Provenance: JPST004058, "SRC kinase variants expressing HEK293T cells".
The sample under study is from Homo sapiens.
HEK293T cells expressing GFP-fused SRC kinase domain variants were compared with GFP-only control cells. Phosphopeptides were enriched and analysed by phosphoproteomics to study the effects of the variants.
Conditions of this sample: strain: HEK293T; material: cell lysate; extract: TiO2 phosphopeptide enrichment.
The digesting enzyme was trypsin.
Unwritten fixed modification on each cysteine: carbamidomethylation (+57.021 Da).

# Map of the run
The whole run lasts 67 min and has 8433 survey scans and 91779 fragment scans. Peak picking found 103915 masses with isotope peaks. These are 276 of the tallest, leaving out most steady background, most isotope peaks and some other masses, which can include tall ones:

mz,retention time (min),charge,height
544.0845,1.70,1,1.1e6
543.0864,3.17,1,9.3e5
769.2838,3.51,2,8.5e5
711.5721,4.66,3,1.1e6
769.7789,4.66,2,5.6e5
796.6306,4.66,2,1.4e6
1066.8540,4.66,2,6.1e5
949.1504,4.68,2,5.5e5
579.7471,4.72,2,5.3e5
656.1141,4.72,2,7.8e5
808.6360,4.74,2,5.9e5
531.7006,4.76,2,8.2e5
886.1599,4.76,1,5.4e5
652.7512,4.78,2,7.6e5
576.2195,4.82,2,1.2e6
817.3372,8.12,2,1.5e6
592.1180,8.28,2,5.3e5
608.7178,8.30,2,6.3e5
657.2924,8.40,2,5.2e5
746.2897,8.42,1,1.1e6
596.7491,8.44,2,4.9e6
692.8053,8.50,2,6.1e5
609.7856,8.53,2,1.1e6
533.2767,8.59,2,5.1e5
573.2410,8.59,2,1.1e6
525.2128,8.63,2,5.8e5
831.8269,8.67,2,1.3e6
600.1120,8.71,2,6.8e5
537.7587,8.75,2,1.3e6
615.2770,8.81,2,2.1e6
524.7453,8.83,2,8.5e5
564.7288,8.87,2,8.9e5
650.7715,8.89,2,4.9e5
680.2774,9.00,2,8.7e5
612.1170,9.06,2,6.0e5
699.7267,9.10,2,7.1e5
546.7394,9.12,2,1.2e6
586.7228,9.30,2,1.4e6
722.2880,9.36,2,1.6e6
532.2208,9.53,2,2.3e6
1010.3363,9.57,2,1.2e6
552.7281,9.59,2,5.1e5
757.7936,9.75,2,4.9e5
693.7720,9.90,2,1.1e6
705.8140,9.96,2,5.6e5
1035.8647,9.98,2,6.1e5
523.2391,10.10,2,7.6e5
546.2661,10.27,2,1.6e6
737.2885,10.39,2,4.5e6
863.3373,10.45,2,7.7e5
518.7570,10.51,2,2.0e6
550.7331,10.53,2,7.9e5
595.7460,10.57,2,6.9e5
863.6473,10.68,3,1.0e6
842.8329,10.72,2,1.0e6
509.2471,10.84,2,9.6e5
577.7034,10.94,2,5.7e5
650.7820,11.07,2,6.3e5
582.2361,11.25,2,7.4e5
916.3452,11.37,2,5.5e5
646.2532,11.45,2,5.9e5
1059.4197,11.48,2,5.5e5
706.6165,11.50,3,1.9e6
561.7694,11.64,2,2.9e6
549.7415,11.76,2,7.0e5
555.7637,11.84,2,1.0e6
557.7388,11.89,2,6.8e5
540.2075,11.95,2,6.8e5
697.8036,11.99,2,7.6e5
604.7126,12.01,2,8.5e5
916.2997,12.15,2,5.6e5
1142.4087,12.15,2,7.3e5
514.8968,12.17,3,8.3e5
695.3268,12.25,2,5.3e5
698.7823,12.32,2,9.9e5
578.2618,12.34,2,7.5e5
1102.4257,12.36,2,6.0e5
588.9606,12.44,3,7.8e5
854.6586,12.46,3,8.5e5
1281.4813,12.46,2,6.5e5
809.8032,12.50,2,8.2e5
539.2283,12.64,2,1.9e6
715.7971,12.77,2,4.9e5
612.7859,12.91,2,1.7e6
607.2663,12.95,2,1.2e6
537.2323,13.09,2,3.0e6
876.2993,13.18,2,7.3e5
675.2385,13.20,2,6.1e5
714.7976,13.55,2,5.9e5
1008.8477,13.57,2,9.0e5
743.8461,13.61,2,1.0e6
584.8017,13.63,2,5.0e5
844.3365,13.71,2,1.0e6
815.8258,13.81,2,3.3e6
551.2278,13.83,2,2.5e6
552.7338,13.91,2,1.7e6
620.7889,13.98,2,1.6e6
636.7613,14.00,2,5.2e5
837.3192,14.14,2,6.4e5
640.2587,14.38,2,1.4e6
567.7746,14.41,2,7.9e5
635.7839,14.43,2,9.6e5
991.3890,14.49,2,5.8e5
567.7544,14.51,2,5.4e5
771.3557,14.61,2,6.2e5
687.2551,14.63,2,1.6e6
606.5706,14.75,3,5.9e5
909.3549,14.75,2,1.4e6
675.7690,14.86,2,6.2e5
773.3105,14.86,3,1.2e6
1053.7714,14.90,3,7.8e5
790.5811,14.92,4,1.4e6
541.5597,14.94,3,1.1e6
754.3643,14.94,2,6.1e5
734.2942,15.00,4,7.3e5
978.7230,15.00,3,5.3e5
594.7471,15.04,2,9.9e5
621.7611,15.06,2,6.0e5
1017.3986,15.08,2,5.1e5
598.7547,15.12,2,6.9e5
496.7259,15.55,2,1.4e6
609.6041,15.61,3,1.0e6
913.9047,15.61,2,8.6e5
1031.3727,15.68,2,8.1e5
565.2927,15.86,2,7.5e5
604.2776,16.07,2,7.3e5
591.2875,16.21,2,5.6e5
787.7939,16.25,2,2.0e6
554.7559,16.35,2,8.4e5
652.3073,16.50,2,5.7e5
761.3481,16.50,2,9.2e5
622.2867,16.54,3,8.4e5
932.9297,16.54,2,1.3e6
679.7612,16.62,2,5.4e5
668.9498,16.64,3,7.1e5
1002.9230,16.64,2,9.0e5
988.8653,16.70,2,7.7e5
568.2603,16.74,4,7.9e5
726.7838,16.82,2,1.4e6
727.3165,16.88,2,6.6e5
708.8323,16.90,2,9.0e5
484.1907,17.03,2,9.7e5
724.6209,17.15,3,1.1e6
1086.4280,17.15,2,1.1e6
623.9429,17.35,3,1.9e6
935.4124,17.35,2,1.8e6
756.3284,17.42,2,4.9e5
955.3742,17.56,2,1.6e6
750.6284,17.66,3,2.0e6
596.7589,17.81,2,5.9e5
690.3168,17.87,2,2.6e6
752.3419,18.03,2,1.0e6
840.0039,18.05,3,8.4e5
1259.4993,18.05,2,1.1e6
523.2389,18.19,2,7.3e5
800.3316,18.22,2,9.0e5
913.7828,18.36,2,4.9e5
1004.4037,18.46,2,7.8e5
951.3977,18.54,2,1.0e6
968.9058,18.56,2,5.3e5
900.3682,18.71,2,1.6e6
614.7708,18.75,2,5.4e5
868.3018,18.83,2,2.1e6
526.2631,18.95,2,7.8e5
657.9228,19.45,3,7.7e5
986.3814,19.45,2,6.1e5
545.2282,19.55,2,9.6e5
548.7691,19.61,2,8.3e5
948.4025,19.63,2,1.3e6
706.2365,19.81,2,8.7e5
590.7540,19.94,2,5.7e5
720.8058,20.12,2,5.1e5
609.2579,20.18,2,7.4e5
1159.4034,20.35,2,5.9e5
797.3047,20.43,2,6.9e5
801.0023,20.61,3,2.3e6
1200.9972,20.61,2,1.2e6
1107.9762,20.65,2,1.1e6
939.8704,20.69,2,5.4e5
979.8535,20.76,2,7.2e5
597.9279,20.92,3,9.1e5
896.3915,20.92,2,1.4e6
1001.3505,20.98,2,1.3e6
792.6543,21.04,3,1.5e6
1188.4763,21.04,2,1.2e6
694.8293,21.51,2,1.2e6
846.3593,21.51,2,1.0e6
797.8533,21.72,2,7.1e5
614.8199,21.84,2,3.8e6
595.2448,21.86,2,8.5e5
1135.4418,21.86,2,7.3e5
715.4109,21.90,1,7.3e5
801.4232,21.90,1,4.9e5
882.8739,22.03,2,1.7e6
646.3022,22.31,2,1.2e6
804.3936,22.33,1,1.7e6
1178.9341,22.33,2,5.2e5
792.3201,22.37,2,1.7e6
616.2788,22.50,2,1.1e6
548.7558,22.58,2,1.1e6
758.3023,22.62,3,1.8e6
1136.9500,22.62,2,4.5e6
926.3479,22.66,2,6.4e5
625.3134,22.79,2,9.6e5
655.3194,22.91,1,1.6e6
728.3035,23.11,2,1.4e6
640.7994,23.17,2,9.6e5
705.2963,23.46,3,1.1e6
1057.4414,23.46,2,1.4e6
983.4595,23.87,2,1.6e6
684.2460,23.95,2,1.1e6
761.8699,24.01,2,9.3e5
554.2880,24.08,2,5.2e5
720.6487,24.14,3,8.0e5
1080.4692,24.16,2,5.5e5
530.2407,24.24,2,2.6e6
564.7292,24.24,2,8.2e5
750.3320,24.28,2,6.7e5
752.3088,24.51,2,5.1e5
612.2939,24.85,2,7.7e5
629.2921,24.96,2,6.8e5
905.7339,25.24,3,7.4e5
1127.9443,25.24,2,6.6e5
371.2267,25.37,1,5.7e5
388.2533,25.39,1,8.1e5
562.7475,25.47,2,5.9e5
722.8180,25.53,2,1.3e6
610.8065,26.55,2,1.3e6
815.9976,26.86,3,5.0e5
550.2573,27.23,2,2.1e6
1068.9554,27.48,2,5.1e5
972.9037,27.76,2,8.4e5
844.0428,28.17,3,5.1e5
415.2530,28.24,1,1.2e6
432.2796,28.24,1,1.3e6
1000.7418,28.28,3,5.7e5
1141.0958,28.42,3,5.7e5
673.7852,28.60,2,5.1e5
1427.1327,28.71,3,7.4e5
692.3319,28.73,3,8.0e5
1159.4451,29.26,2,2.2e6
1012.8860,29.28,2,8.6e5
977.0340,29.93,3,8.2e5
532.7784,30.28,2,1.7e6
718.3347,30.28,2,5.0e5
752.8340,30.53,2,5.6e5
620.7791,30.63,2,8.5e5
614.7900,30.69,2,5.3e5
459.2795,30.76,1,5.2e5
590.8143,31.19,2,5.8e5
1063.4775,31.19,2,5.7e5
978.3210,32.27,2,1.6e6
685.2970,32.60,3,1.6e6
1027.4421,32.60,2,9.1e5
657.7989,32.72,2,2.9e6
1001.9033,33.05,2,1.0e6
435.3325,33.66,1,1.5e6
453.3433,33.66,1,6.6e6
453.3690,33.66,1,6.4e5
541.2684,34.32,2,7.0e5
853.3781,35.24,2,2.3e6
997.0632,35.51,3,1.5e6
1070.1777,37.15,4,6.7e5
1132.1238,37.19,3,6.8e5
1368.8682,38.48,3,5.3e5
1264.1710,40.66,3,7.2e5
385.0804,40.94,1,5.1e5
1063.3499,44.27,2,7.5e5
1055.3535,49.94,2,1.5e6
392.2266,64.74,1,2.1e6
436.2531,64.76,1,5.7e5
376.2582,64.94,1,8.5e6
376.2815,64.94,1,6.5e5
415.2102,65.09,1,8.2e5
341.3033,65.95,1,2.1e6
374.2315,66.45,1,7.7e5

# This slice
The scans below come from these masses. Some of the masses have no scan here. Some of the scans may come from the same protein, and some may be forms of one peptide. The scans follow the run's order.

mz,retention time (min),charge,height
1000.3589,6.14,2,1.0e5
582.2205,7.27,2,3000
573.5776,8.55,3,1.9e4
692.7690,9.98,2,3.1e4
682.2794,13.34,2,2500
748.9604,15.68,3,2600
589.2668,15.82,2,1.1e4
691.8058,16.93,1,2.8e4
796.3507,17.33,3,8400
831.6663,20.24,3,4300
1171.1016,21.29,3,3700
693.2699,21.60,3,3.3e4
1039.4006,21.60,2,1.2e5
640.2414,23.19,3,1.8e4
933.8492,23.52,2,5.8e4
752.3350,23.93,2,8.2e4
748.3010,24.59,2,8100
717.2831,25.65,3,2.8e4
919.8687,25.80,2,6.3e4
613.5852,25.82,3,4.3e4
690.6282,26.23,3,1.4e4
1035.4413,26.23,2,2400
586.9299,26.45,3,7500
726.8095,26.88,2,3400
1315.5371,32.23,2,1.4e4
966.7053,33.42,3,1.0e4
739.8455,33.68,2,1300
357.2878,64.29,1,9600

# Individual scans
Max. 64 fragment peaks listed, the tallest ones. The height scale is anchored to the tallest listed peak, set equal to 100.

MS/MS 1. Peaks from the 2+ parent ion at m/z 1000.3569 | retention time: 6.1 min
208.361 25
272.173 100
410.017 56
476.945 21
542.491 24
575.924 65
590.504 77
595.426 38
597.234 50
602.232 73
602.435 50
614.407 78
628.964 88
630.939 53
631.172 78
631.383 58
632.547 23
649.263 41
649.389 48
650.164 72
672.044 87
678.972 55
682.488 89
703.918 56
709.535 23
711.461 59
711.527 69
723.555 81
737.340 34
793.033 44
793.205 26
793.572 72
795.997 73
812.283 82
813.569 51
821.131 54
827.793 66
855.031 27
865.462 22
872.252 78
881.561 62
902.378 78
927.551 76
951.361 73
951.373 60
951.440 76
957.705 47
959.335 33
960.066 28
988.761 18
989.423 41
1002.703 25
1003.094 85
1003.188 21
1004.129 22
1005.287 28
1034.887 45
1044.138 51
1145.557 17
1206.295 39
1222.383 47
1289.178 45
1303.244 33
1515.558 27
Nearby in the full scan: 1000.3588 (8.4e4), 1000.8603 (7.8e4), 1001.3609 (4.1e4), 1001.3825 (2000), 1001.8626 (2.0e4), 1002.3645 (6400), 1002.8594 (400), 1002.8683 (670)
Best candidate: KRS[+79.9663]EDES[+79.9663]ETEDEEEK
Estimated confidence: 0.30
Alternative assignments: KRSEDES[+79.9663]ET[+79.9663]EDEEEK (0.20); KRS[+79.9663]EDESET[+79.9663]EDEEEK (0.10); other (0.40)
The peaks do not settle the modification site.
Peak identities (best match): 649.263 (y5), 1222.383 (b9), 951.373 (precursor-H3PO4++)

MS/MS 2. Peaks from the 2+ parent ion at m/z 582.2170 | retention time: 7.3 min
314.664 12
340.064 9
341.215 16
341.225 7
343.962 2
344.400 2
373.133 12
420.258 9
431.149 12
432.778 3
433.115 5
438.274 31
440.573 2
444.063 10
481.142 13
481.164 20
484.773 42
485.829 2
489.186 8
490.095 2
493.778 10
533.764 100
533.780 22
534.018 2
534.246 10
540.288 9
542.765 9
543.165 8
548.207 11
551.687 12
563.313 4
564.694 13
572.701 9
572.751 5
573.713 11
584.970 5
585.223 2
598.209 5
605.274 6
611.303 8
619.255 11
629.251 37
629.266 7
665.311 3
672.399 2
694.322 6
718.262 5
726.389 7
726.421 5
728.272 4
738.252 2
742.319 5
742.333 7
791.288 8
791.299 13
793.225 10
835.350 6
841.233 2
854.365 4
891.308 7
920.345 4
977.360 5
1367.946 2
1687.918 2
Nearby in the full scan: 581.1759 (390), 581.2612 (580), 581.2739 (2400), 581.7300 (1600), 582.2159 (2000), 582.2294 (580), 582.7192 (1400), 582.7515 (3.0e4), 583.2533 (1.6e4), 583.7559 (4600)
Best candidate: GEGEGDATY[+79.9663]GK
Estimated confidence: 0.75
Alternative assignments: other (0.25)
Peak identities: 548.207 (y4), 619.255 (y5 +A), 791.299 (y7 +GD), 920.345 (y8 +E), 977.360 (y9 +G), 489.186 (y9++), 373.133 (b4), 598.209 (b7-H2O), 573.713 (precursor-NH3++)

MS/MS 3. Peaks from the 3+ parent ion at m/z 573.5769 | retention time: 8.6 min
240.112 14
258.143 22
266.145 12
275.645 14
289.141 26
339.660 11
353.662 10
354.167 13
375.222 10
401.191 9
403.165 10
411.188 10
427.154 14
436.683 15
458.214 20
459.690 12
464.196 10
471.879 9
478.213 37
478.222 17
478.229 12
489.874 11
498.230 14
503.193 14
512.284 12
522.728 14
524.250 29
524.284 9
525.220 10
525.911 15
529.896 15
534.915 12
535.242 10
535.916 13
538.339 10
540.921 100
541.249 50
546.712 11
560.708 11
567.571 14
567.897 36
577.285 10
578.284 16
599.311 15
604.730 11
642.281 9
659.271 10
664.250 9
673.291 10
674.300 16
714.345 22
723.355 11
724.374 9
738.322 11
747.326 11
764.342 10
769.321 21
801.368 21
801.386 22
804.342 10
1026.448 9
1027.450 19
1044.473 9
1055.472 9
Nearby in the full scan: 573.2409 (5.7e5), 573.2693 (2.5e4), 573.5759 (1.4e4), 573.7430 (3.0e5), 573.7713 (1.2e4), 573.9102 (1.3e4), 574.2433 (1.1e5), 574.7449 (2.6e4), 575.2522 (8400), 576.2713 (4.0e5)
Best candidate: RHDS[+79.9663]VENSDSHVEK
Estimated confidence: 0.99
Peak identities: 375.222 (y3 +VEK), 512.284 (y4 +H), 599.311 (y5 +S), 714.345 (y6 +D), 801.368 (y7 +S), 401.191 (y7++), 458.214 (y8++ +N), 1044.473 (y9 +E), 522.728 (y9++), 503.193 (b8++), 560.708 (b9++ +D), 258.143 (y2-H2O), 1026.448 (y9-H2O), 1027.450 (y9-NH3), 478.213 (b4-H3PO4), 577.285 (b5-H3PO4), 289.141 (b5-H3PO4++), 353.662 (b6-H3PO4++), 664.250 (b11-NH3++), 673.291 (b12-H3PO4++), 540.921 (precursor-H3PO4+++), 567.571 (precursor-H2O+++), 567.897 (precursor-NH3+++), 427.154 (internal SDSH)

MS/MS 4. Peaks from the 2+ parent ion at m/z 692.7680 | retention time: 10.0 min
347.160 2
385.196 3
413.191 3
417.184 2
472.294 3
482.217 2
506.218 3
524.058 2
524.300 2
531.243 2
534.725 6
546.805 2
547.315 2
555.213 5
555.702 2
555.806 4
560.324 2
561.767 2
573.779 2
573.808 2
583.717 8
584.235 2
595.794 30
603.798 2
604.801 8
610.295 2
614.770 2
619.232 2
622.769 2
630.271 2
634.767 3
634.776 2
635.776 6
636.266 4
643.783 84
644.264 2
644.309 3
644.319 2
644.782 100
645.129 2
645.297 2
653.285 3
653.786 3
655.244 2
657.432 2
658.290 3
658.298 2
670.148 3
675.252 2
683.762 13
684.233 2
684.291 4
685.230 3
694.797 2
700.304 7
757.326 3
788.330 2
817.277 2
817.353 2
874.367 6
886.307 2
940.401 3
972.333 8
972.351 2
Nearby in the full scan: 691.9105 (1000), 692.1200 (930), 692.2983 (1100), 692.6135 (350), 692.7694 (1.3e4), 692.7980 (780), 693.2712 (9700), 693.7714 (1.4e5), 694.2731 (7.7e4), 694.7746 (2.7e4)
Best candidate: FAGHSEAGGGS[+79.9663]GDR
Estimated confidence: 0.99
Peak identities: 685.230 (y7), 972.333 (y10 +SEA), 555.213 (y11++ +H), 583.717 (y12++ +G), 619.232 (y13++ +A), 413.191 (b4), 700.304 (b7 +SEA), 757.326 (b8 +G), 658.290 (y8-H3PO4), 874.367 (y10-H3PO4), 506.218 (y11-H3PO4++), 534.725 (y12-H3PO4++), 482.217 (b5-H2O), 940.401 (b11-H3PO4), 385.196 (a4), 643.783 (precursor-H3PO4++), 683.762 (precursor-H2O++)

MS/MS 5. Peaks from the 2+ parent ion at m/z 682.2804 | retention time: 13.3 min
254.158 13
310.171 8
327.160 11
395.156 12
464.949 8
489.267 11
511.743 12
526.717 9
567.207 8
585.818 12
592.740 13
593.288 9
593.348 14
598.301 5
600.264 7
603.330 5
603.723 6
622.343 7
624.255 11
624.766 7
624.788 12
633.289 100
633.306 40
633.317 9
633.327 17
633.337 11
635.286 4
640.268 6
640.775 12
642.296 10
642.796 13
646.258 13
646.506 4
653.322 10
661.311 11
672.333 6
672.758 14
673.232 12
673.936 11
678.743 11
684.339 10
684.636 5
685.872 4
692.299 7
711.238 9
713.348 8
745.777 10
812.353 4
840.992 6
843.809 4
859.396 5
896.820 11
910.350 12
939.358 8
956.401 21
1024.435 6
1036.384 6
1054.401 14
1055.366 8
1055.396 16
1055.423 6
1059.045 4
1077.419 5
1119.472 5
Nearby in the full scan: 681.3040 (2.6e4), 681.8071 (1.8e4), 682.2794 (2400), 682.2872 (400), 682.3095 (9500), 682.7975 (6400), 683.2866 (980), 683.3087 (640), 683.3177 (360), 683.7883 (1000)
Best candidate: S[+79.9663]REGNSVEDYK
Estimated confidence: 0.50
Alternative assignments: SREGNS[+79.9663]VEDYK (0.40)
The peaks do not settle the modification site.
Peak identities (best match): 310.171 (y2 +YK), 653.322 (y5 +VED), 327.160 (y5++), 711.238 (b6), 939.358 (b8 +VE), 1054.401 (b9 +D), 956.401 (b9-H3PO4), 1036.384 (b9-H2O), 1119.472 (b10-H3PO4), 633.289 (precursor-H3PO4++), 1055.396 (b9 isotope)

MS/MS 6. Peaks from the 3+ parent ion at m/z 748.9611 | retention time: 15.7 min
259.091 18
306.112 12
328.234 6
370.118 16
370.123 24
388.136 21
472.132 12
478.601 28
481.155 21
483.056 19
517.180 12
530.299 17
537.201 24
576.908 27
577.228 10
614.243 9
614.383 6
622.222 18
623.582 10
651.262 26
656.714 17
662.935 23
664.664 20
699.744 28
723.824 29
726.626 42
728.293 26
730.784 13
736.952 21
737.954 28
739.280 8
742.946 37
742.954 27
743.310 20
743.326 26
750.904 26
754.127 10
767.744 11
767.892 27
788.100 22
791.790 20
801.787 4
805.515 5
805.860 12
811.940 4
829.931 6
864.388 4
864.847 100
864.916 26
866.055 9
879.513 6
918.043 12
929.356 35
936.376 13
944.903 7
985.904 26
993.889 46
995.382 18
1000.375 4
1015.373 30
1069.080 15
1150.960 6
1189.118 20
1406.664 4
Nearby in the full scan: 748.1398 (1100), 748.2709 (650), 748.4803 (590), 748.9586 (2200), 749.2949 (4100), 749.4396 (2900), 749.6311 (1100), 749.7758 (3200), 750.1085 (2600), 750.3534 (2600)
Best candidate: EEEEPM[+15.9949]DTSSVTHTEHY[+79.9663]K
Estimated confidence: 0.50
Alternative assignments: EEEEPM[+15.9949]DTSSVTHT[+79.9663]EHYK (0.05); other (0.45)
The peaks do not settle the modification site.
Peak identities (best match): 995.382 (y7), 864.847 (y14++), 929.356 (y15++ +E), 993.889 (y16++ +E), 259.091 (b2 +EE), 388.136 (b3 +E), 517.180 (b4 +E), 739.280 (y5-H2O), 370.123 (b3-H2O), 1000.375 (b9-CH4SO), 742.954 (precursor-H2O+++)

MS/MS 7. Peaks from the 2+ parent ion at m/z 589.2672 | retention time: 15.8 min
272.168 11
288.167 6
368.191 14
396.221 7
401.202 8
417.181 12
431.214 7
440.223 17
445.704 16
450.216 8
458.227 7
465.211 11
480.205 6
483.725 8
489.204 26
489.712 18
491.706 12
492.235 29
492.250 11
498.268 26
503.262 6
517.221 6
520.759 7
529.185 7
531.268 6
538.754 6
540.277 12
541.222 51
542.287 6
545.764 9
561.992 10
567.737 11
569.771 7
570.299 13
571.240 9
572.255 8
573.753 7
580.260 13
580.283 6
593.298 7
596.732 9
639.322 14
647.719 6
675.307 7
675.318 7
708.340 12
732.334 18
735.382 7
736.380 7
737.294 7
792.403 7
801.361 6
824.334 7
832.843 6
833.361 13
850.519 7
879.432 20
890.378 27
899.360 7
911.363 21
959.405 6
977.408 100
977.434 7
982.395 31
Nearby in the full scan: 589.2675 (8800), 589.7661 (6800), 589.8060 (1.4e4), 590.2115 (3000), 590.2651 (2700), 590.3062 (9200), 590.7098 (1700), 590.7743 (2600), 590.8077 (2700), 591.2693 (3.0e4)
Best candidate: TVSGPGT[+79.9663]PEPR
Estimated confidence: 0.99
Peak identities: 272.168 (y2 +PR), 498.268 (y4 +PE), 833.361 (y7 +PGT[+79.9663]), 417.181 (y7++), 890.378 (y8 +G), 977.408 (y9 +S), 489.204 (y9++), 735.382 (y7-H3PO4), 368.191 (y7-H3PO4++), 792.403 (y8-H3PO4), 879.432 (y9-H3PO4), 959.405 (y9-H2O), 440.223 (y9-H3PO4++), 480.205 (y9-H2O++), 540.277 (precursor-H3PO4++), 580.260 (precursor-H2O++)

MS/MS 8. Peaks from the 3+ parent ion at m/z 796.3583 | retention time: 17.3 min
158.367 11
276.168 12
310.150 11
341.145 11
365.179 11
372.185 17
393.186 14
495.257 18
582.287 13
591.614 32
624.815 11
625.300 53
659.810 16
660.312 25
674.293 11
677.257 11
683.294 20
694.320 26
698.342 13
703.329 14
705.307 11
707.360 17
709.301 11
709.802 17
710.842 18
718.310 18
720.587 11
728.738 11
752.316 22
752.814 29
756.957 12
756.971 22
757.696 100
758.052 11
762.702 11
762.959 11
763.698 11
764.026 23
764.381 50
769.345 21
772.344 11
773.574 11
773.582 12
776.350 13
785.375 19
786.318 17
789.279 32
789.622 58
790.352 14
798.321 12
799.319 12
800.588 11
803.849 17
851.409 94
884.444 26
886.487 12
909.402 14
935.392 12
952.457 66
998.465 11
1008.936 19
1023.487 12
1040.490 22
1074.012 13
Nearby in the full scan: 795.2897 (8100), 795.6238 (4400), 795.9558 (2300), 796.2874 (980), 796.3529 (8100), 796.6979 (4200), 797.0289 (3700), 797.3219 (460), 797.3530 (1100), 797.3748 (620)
Best candidate: NEKPTQSVSS[+79.9663]PEATSGSTGSVEK
Estimated confidence: 0.90
Alternative assignments: NEKPTQSVS[+79.9663]SPEATSGSTGSVEK (0.05)
The peaks do not settle the modification site.
Peak identities (best match): 707.360 (y7), 764.381 (y8 +G), 851.409 (y9 +S), 952.457 (y10 +T), 1023.487 (y11 +A), 625.300 (y13++ +PE), 752.316 (y15++ +SS[+79.9663]), 909.402 (y18++ +QSV), 372.185 (b3 +NEK), 698.342 (b6 +PTQ), 785.375 (b7 +S), 393.186 (b7++), 884.444 (b8 +V), 718.310 (b13++), 659.810 (y14-H3PO4++), 703.329 (y15-H3PO4++), 1040.490 (b10-H3PO4), 709.301 (b13-H2O++), 709.802 (b13-NH3++), 803.849 (b15-NH3++), 763.698 (precursor-H3PO4+++), 790.352 (precursor-H2O+++), 660.312 (y14-H3PO4++ isotope), 752.814 (y15++ isotope), 764.026 (precursor-H3PO4+++ isotope)

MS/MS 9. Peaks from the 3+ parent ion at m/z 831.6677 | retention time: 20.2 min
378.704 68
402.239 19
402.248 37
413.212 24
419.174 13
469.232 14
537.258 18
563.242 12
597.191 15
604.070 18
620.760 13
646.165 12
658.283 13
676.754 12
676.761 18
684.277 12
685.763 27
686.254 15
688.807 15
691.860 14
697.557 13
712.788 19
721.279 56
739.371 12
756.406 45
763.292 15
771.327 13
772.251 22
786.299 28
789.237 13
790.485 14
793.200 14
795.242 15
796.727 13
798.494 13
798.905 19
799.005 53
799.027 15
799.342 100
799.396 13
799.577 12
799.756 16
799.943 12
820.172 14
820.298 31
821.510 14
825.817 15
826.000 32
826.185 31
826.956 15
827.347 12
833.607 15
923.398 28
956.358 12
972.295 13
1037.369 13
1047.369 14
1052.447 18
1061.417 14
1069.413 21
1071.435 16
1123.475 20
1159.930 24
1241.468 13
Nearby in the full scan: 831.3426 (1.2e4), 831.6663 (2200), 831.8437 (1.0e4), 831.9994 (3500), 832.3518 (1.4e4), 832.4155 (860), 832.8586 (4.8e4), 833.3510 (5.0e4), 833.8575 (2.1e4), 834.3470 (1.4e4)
Best candidate: T[+79.9663]LRESDSAEGDEAES[+79.9663]PEQQVR
Estimated confidence: 0.35
Alternative assignments: TLRESDS[+79.9663]AEGDEAES[+79.9663]PEQQVR (0.30); TLRES[+79.9663]DSAEGDEAES[+79.9663]PEQQVR (0.30)
The peaks do not settle the modification site.
Peak identities (best match): 402.248 (y3 +QVR), 756.406 (y6 +PEQ), 378.704 (y6++), 923.398 (y7 +S[+79.9663]), 1052.447 (y8 +E), 1123.475 (y9 +A), 684.277 (y11++ +DE), 712.788 (y12++ +G), 771.327 (y20+++), 1069.413 (b9), 1241.468 (b11 +GD), 685.763 (b12++ +E), 721.279 (b13++ +A), 1159.930 (b20++), 739.371 (y6-NH3), 413.212 (y7-H3PO4++), 676.754 (b12-H2O++), 820.298 (b15-H3PO4++), 1037.369 (b18-H2O++), 1061.417 (b19-H3PO4++), 799.005 (precursor-H3PO4+++), 826.000 (precursor-NH3+++), 799.342 (precursor-H3PO4+++ isotope)

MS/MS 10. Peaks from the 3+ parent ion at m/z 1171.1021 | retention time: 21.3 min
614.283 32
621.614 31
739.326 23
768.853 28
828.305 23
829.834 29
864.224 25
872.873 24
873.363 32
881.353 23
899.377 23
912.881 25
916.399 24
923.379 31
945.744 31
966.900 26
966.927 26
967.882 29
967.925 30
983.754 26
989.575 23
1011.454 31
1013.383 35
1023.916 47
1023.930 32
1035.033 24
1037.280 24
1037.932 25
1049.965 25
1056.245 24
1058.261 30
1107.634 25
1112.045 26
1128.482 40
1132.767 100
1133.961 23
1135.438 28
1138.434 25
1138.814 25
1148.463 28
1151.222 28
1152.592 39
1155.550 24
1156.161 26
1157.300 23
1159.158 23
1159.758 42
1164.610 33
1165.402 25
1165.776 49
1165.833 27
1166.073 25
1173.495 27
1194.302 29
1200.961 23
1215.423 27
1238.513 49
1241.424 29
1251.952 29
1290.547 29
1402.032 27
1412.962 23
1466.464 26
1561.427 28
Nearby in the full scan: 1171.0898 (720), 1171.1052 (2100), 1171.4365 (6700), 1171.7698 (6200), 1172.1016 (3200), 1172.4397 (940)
Best candidate: SESDY[+79.9663]SDGDNDSINSTSNSNDTINCSSESSSR
Estimated confidence: 0.60
Alternative assignments: SES[+79.9663]DYSDGDNDSINSTSNSNDTINCSSESSSR (0.10); SESDYS[+79.9663]DGDNDSINSTSNSNDTINCSSESSSR (0.10); S[+79.9663]ESDYSDGDNDSINSTSNSNDTINCSSESSSR (0.10); other (0.10)
The peaks do not settle the modification site.
Peak identities (best match): 739.326 (y7), 1013.383 (y9 +NC), 872.873 (y16++), 923.379 (y17++ +T), 966.900 (y18++ +S), 1023.916 (y19++ +N), 1238.513 (y23++), 864.224 (b7), 881.353 (y8-H2O), 1138.434 (precursor-H3PO4+++), 1165.402 (precursor-NH3+++)

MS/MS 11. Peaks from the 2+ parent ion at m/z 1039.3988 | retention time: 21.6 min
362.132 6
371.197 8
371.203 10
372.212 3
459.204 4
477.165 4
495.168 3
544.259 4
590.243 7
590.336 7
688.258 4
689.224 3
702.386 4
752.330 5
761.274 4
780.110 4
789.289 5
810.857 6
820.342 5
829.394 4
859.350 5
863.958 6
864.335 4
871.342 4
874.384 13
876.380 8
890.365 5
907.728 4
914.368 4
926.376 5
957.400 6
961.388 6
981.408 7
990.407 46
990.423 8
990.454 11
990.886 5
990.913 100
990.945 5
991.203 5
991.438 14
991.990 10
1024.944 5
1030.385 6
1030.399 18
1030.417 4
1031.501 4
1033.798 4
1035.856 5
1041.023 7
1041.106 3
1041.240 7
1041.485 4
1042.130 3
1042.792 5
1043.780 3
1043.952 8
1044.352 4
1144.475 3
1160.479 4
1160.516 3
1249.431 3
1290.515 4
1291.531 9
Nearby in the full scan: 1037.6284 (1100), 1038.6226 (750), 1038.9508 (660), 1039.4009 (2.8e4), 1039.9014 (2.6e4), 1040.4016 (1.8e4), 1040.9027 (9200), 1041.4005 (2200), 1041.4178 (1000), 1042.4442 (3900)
Best candidate: S[+79.9663]YEDLTESEDGAASGDSHK
Estimated confidence: 0.90
Peak identities: 371.203 (y3 +SHK), 1160.479 (y12), 752.330 (y15++ +LTE), 362.132 (b3-H3PO4), 477.165 (b4-H3PO4), 590.243 (b5-H3PO4), 820.342 (b7-H3PO4), 990.407 (precursor-H3PO4++), 1030.399 (precursor-H2O++)

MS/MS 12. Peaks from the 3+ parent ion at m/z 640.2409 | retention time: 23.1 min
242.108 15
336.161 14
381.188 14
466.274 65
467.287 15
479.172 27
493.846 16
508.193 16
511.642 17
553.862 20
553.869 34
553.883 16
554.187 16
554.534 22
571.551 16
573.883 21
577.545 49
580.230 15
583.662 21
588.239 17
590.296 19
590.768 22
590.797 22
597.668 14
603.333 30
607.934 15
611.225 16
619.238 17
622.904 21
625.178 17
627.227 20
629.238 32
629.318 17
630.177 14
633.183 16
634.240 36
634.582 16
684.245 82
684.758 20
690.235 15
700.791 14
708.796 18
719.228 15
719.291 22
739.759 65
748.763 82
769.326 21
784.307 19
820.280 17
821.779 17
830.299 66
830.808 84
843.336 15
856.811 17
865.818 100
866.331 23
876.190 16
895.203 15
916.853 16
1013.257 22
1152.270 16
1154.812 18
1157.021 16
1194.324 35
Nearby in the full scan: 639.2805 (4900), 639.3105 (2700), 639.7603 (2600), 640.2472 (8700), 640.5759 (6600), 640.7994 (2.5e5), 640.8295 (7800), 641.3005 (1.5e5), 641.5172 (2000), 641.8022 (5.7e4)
Best candidate: STAYEDY[+79.9663]Y[+79.9663]YHPPPR
Estimated confidence: 0.50
Alternative assignments: STAYEDY[+79.9663]YY[+79.9663]HPPPR (0.30); STAYEDYY[+79.9663]Y[+79.9663]HPPPR (0.10)
The peaks do not settle the modification site.
Peak identities (best match): 466.274 (y4), 603.333 (y5 +H), 684.245 (y9++), 748.763 (y10++ +E), 830.299 (y11++ +Y), 553.869 (y11+++), 865.818 (y12++ +A), 577.545 (y12+++), 611.225 (y13+++ +T), 739.759 (y10-H2O++), 821.779 (y11-NH3++), 856.811 (y12-H2O++), 634.240 (precursor-H2O+++), 479.172 (internal AYED)

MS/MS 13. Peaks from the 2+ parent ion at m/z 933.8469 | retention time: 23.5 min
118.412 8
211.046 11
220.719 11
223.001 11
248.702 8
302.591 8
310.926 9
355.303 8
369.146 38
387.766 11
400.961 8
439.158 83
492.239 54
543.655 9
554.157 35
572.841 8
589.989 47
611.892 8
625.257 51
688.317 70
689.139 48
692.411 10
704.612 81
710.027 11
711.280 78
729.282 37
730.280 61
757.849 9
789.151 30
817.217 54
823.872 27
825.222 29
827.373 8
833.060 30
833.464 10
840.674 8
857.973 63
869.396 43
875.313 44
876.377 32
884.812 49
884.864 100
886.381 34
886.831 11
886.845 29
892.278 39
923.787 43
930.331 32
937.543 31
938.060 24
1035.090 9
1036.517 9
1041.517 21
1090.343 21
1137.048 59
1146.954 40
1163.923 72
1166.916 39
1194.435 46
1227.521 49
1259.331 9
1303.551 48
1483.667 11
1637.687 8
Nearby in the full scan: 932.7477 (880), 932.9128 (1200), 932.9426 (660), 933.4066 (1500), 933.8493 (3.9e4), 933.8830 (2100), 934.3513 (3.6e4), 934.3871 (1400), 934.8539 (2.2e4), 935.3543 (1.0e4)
Best candidate: S[+79.9663]PSSDSWTCADTSTER
Estimated confidence: 0.45
Alternative assignments: other (0.55)
Peak identities: 492.239 (y4), 554.157 (b5), 729.282 (b7-H3PO4), 884.864 (precursor-H3PO4++)

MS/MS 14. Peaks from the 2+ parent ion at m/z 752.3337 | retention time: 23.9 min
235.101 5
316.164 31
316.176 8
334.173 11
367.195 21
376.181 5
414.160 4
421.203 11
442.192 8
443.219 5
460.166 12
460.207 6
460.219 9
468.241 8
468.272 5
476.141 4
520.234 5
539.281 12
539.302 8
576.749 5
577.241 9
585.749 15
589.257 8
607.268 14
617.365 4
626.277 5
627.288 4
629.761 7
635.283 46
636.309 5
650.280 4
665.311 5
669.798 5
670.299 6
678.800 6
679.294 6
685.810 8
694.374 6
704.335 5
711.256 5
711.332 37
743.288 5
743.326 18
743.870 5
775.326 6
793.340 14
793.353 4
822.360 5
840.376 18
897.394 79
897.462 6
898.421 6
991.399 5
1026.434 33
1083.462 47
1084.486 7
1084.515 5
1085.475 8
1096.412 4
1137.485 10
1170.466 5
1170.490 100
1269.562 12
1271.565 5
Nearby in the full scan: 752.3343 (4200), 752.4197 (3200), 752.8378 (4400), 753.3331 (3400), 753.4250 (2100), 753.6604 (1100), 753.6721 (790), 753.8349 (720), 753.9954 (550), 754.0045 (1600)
Best candidate: FSVSGEGEGDATYGK
Estimated confidence: 0.99
Peak identities: 367.195 (y3 +YGK), 468.241 (y4 +T), 539.281 (y5 +A), 711.332 (y7 +GD), 840.376 (y8 +E), 897.394 (y9 +G), 1026.434 (y10 +E), 1083.462 (y11 +G), 1170.490 (y12 +S), 585.749 (y12++), 1269.562 (y13 +V), 635.283 (y13++), 678.800 (y14++ +S), 334.173 (b3 +FSV), 421.203 (b4 +S), 607.268 (b6 +GE), 793.340 (b8 +GE), 1137.485 (b12), 636.309 (y6-H2O), 822.360 (y8-H2O), 576.749 (y12-H2O++), 577.241 (y12-NH3++), 626.277 (y13-H2O++), 669.798 (y14-H2O++), 670.299 (y14-NH3++), 316.164 (b3-H2O), 460.219 (b5-H2O), 589.257 (b6-H2O), 775.326 (b8-H2O), 743.326 (precursor-H2O++)

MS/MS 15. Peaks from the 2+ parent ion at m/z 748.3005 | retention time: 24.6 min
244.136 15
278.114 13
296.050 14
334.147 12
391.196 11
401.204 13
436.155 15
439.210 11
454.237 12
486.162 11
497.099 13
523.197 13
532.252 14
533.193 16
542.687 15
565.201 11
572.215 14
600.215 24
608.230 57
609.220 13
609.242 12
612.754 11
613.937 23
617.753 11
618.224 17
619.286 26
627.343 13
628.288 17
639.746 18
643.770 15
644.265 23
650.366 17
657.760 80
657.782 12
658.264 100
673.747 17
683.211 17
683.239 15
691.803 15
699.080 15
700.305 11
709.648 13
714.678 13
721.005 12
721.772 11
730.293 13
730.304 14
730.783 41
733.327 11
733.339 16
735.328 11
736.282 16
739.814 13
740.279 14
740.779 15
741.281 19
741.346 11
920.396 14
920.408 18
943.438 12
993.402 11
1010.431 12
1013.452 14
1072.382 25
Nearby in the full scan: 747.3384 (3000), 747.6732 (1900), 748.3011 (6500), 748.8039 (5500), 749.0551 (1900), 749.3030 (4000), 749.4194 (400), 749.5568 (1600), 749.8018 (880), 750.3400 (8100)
Best candidate: LEY[+79.9663]NYNSHNVY
Estimated confidence: 0.99
Peak identities: 532.252 (y4), 619.286 (y5 +S), 733.327 (y6 +N), 1010.431 (y8 +NY), 486.162 (b3 +LEY[+79.9663]), 600.215 (b4 +N), 608.230 (b9++), 657.760 (b10++ +V), 993.402 (y8-NH3), 618.224 (y9-H2O++), 683.239 (y10-NH3++), 542.687 (b8-NH3++), 572.215 (a4), 658.264 (b10++ isotope)

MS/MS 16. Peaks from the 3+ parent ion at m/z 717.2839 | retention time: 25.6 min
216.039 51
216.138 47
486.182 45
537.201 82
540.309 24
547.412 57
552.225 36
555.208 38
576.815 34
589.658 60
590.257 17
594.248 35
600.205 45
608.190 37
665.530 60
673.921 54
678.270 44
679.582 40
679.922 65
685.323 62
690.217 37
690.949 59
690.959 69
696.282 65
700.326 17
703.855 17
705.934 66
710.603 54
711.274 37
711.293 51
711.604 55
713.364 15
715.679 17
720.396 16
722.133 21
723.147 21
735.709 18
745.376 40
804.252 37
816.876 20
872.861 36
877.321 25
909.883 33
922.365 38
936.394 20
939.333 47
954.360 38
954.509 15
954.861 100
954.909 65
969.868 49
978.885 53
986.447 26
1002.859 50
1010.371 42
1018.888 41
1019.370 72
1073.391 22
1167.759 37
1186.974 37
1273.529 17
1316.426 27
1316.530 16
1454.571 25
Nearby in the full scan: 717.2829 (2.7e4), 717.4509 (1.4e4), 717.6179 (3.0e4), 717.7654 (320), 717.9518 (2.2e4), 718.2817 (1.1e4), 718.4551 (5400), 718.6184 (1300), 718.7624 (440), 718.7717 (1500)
Best candidate: LEY[+79.9663]NYNSHNVY[+79.9663]IM[+15.9949]ADK
Estimated confidence: 0.80
Alternative assignments: LEYNY[+79.9663]NSHNVY[+79.9663]IM[+15.9949]ADK (0.05); other (0.15)
The peaks do not settle the modification site.
Peak identities (best match): 1273.529 (y10), 954.360 (y14++), 1018.888 (y15++ +E), 600.205 (b4), 877.321 (b6 +YN), 922.365 (y14-CH4SO++), 1010.371 (y15-NH3++), 711.274 (precursor-H2O+++), 711.604 (precursor-NH3+++)

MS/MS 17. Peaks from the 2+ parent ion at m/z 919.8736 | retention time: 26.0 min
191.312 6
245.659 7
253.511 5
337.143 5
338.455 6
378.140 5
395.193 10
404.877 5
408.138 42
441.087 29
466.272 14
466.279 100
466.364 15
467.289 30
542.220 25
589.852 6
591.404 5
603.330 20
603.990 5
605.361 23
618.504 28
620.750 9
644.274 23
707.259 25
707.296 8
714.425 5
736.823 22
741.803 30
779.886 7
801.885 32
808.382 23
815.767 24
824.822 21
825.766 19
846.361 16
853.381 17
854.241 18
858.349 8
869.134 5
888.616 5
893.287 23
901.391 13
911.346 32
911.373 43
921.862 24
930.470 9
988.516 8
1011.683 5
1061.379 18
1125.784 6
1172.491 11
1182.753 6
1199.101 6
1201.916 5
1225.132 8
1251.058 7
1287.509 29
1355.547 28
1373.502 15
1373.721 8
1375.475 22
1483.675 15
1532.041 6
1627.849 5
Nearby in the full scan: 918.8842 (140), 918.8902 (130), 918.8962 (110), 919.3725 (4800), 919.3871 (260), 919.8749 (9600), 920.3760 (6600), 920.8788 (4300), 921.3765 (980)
Best candidate: STAYEDYYY[+79.9663]HPPPR
Estimated confidence: 0.85
Alternative assignments: other (0.15)
Peak identities: 466.279 (y4), 603.330 (y5 +H), 846.361 (y6 +Y[+79.9663]), 1172.491 (y8 +YY), 1287.509 (y9 +D), 644.274 (y9++), 911.373 (precursor-NH3++), 408.138 (internal YED)

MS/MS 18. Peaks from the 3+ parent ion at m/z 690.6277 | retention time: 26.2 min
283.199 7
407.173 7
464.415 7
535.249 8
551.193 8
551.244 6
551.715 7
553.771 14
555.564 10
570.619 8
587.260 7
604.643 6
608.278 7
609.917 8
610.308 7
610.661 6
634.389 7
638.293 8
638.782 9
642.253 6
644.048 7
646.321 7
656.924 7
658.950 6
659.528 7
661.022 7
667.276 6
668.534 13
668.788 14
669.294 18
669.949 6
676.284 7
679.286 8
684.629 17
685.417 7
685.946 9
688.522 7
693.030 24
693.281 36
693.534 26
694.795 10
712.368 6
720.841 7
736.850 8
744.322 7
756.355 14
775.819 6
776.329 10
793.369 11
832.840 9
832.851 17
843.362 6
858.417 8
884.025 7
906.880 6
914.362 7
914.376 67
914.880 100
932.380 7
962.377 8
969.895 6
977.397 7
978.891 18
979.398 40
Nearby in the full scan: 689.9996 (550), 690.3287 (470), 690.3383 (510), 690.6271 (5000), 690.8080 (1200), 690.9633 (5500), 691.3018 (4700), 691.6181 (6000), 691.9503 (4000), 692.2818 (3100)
Best candidate: LEYNY[+79.9663]NSHNVYIM[+15.9949]ADK
Estimated confidence: 0.85
Alternative assignments: other (0.15)
Peak identities: 756.355 (y6), 553.771 (y9++ +HNV), 775.819 (y12++ +Y[+79.9663]NS), 832.840 (y13++ +N), 555.564 (y13+++), 914.376 (y14++ +Y), 609.917 (y14+++), 978.891 (y15++ +E), 962.377 (b15++), 969.895 (y15-H2O++), 669.294 (precursor-CH4SO+++), 684.629 (precursor-H2O+++), 914.880 (y14++ isotope), 979.398 (y15++ isotope)

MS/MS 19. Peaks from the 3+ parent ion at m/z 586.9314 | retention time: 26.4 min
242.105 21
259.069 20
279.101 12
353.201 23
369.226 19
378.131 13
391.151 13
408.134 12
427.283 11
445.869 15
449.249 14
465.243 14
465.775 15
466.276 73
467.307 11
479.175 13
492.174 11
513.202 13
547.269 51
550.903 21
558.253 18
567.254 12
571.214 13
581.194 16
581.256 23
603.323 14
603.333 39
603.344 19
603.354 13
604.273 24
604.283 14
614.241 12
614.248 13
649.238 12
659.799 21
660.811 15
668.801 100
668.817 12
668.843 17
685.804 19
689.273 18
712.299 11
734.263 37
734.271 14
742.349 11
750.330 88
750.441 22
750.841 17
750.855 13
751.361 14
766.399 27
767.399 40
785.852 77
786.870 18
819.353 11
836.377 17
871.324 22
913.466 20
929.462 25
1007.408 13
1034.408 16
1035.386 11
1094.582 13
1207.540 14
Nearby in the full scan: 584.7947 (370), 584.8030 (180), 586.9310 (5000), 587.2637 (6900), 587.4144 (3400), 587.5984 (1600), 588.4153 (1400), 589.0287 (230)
Compared with scan 17, this peptide measures about 79.96 Da lighter. Recurring here: scan 17's y4 and y5. Moved by the same mass, divided by the ion's charge: that scan's y6 to 766.399, y9 to 1207.540, y9++ to 604.283.
Best candidate: STAYEDYYYHPPPR
Estimated confidence: 0.99
Peak identities: 369.226 (y3 +PPR), 466.276 (y4 +P), 603.333 (y5 +H), 766.399 (y6 +Y), 929.462 (y7 +Y), 465.243 (y7++), 1207.540 (y9 +DY), 604.283 (y9++), 668.801 (y10++ +E), 750.330 (y11++ +Y), 785.852 (y12++ +A), 836.377 (y13++ +T), 449.249 (y4-NH3), 659.799 (y10-H2O++), 649.238 (b6-H2O), 581.256 (precursor-NH3+++), 479.175 (internal AYED)

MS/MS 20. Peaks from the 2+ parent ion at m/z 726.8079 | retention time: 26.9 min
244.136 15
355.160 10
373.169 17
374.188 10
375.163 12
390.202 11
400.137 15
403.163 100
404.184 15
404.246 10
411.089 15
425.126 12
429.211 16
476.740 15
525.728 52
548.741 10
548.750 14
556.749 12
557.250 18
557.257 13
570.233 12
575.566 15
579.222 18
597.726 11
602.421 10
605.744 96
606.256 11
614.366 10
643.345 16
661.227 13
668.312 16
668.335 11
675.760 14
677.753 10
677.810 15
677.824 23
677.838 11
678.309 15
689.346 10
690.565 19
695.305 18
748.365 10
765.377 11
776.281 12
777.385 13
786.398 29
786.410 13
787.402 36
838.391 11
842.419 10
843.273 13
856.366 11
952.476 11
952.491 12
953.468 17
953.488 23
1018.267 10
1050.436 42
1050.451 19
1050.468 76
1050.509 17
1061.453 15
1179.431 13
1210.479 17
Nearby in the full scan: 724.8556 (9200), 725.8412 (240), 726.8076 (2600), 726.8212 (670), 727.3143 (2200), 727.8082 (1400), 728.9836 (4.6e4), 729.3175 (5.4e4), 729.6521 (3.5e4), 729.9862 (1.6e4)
Best candidate: IECPS[+79.9663]PGELDQK
Estimated confidence: 0.90
Peak identities: 390.202 (y3 +DQK), 689.346 (y6 +GEL), 786.398 (y7 +P), 1050.451 (y9 +PS[+79.9663]), 525.728 (y9++), 1210.479 (y10 +C), 605.744 (y10++), 403.163 (b3 +IEC), 373.169 (y3-NH3), 952.476 (y9-H3PO4), 476.740 (y9-H3PO4++), 556.749 (y10-H3PO4++), 677.824 (precursor-H3PO4++)

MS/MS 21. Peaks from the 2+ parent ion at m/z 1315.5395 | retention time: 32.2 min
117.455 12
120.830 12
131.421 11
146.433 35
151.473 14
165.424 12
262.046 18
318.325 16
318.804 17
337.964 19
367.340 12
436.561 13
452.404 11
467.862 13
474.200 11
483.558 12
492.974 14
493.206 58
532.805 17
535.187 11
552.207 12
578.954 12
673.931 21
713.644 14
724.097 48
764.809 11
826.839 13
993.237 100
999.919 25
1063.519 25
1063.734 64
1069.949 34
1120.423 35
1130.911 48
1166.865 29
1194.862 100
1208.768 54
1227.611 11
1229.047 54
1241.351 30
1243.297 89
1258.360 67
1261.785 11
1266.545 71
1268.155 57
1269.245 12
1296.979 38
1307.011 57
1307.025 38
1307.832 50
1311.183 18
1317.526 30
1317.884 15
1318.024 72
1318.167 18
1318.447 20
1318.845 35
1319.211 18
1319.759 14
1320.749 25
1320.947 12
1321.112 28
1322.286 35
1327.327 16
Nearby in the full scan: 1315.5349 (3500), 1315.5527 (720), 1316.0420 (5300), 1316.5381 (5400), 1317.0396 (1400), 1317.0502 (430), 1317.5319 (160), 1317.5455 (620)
Best candidate: S[+79.9663]Y[+79.9663]QNSPSSDDGIRPLPEYSTEK
Estimated confidence: 0.10
Alternative assignments: S[+79.9663]YQNSPSSDDGIRPLPEY[+79.9663]STEK (0.10); S[+79.9663]YQNSPSS[+79.9663]DDGIRPLPEYSTEK (0.10); S[+79.9663]YQNS[+79.9663]PSSDDGIRPLPEYSTEK (0.05); other (0.65)
The peaks do not settle the modification site.
Peak identities (best match): 1063.519 (y9), 1241.351 (b10), 1266.545 (precursor-H3PO4++), 1307.025 (precursor-NH3++)

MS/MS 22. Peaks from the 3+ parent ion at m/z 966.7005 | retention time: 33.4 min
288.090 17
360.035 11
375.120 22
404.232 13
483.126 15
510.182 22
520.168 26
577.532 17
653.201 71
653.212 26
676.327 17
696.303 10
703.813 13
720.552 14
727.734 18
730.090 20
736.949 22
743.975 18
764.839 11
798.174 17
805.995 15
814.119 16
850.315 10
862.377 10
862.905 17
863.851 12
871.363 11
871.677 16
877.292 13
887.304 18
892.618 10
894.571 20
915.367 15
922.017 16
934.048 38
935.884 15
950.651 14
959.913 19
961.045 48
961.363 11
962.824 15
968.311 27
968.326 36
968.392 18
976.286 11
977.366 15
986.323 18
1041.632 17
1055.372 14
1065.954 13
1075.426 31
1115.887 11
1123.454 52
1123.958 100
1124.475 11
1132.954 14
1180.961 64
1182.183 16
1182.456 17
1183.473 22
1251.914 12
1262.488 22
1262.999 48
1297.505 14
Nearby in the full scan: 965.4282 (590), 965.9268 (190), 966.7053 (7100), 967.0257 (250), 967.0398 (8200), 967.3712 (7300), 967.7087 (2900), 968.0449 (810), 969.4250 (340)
Best candidate: DGDSYDPYDFSDTEEEM[+15.9949]PQVHT[+79.9663]PK
Estimated confidence: 0.30
Alternative assignments: DGDSYDPY[+79.9663]DFSDTEEEM[+15.9949]PQVHTPK (0.25); other (0.45)
The peaks do not settle the modification site.
Peak identities (best match): 935.884 (y15++), 1123.454 (y18++ +PYD), 1180.961 (y19++ +D), 1262.488 (y20++ +Y), 375.120 (b4), 653.201 (b6 +YD), 1297.505 (y21-NH3++), 520.168 (b5-H2O), 934.048 (precursor-H3PO4+++), 961.045 (precursor-NH3+++), 1123.958 (y18++ isotope), 1262.999 (y20++ isotope)

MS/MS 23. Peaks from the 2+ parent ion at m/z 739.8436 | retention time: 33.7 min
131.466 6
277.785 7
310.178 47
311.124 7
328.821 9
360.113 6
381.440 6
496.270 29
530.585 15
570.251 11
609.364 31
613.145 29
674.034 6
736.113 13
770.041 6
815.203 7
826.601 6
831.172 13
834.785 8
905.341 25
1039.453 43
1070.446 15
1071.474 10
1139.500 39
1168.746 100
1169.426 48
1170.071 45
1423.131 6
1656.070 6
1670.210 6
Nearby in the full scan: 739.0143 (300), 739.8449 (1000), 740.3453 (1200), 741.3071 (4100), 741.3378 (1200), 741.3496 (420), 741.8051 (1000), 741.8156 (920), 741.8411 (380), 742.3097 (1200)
Best candidate: PLETEY[+79.9663]GLSVYK
Estimated confidence: 0.45
Alternative assignments: other (0.55)
Peak identities: 310.178 (y2 +YK), 496.270 (y4 +SV), 609.364 (y5 +L), 1139.500 (y9), 570.251 (y9++), 1070.446 (b9)

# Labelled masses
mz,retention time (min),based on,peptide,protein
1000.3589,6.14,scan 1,KRS[+79.9663]EDES[+79.9663]ETEDEEEK (only a guess),"MCM3, if the peptide is right"
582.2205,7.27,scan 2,GEGEGDATY[+79.9663]GK (uncertain),"GFP, if the peptide is right"
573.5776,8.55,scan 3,RHDS[+79.9663]VENSDSHVEK,USP42
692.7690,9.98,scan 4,FAGHSEAGGGS[+79.9663]GDR,PAK4
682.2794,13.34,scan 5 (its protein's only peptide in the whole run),S[+79.9663]REGNSVEDYK (site uncertain),SLITRK5 (rests on one peptide)
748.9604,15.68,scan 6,EEEEPM[+15.9949]DTSSVTHTEHY[+79.9663]K (uncertain),"HNRNPR, if the peptide is right"
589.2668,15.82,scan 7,TVSGPGT[+79.9663]PEPR,UNC45A
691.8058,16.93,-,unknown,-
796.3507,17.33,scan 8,NEKPTQSVSS[+79.9663]PEATSGSTGSVEK (site uncertain),NSD3
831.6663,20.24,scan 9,T[+79.9663]LRESDSAEGDEAES[+79.9663]PEQQVR (site uncertain),DENND1A
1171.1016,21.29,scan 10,SESDY[+79.9663]SDGDNDSINSTSNSNDTINCSSESSSR (site uncertain),IQSEC1
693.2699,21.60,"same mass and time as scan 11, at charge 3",S[+79.9663]YEDLTESEDGAASGDSHK,MON1A
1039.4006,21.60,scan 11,S[+79.9663]YEDLTESEDGAASGDSHK,MON1A
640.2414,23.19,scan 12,STAYEDY[+79.9663]Y[+79.9663]YHPPPR (site uncertain),HNRNPR
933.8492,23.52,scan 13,S[+79.9663]PSSDSWTCADTSTER (only a guess),"ARFGAP1, if the peptide is right"
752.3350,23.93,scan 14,FSVSGEGEGDATYGK,GFP
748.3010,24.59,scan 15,LEY[+79.9663]NYNSHNVY,GFP
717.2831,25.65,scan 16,LEY[+79.9663]NYNSHNVY[+79.9663]IM[+15.9949]ADK (site uncertain),GFP
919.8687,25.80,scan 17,STAYEDYYY[+79.9663]HPPPR,HNRNPR
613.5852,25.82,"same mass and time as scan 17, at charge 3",STAYEDYYY[+79.9663]HPPPR,HNRNPR
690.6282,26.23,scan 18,LEYNY[+79.9663]NSHNVYIM[+15.9949]ADK,GFP
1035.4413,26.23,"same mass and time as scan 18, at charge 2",LEYNY[+79.9663]NSHNVYIM[+15.9949]ADK,GFP
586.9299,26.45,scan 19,STAYEDYYYHPPPR,HNRNPR
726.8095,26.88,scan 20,IECPS[+79.9663]PGELDQK,TICRR
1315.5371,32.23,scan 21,S[+79.9663]Y[+79.9663]QNSPSSDDGIRPLPEYSTEK (only a guess),"MED1, if the peptide is right"
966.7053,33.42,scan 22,DGDSYDPYDFSDTEEEM[+15.9949]PQVHT[+79.9663]PK (only a guess),"MCM3, if the peptide is right"
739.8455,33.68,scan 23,PLETEY[+79.9663]GLSVYK (only a guess),"MCM3, if the peptide is right"
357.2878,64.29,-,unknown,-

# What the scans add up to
- Scans 14, 15, 16 and 18: 3 peptides of Green fluorescent protein (GFP, P42212, Aequorea victoria). These scans cover residues 27-41 and 141-156 of its 238 residues. Scan 2 may belong here too.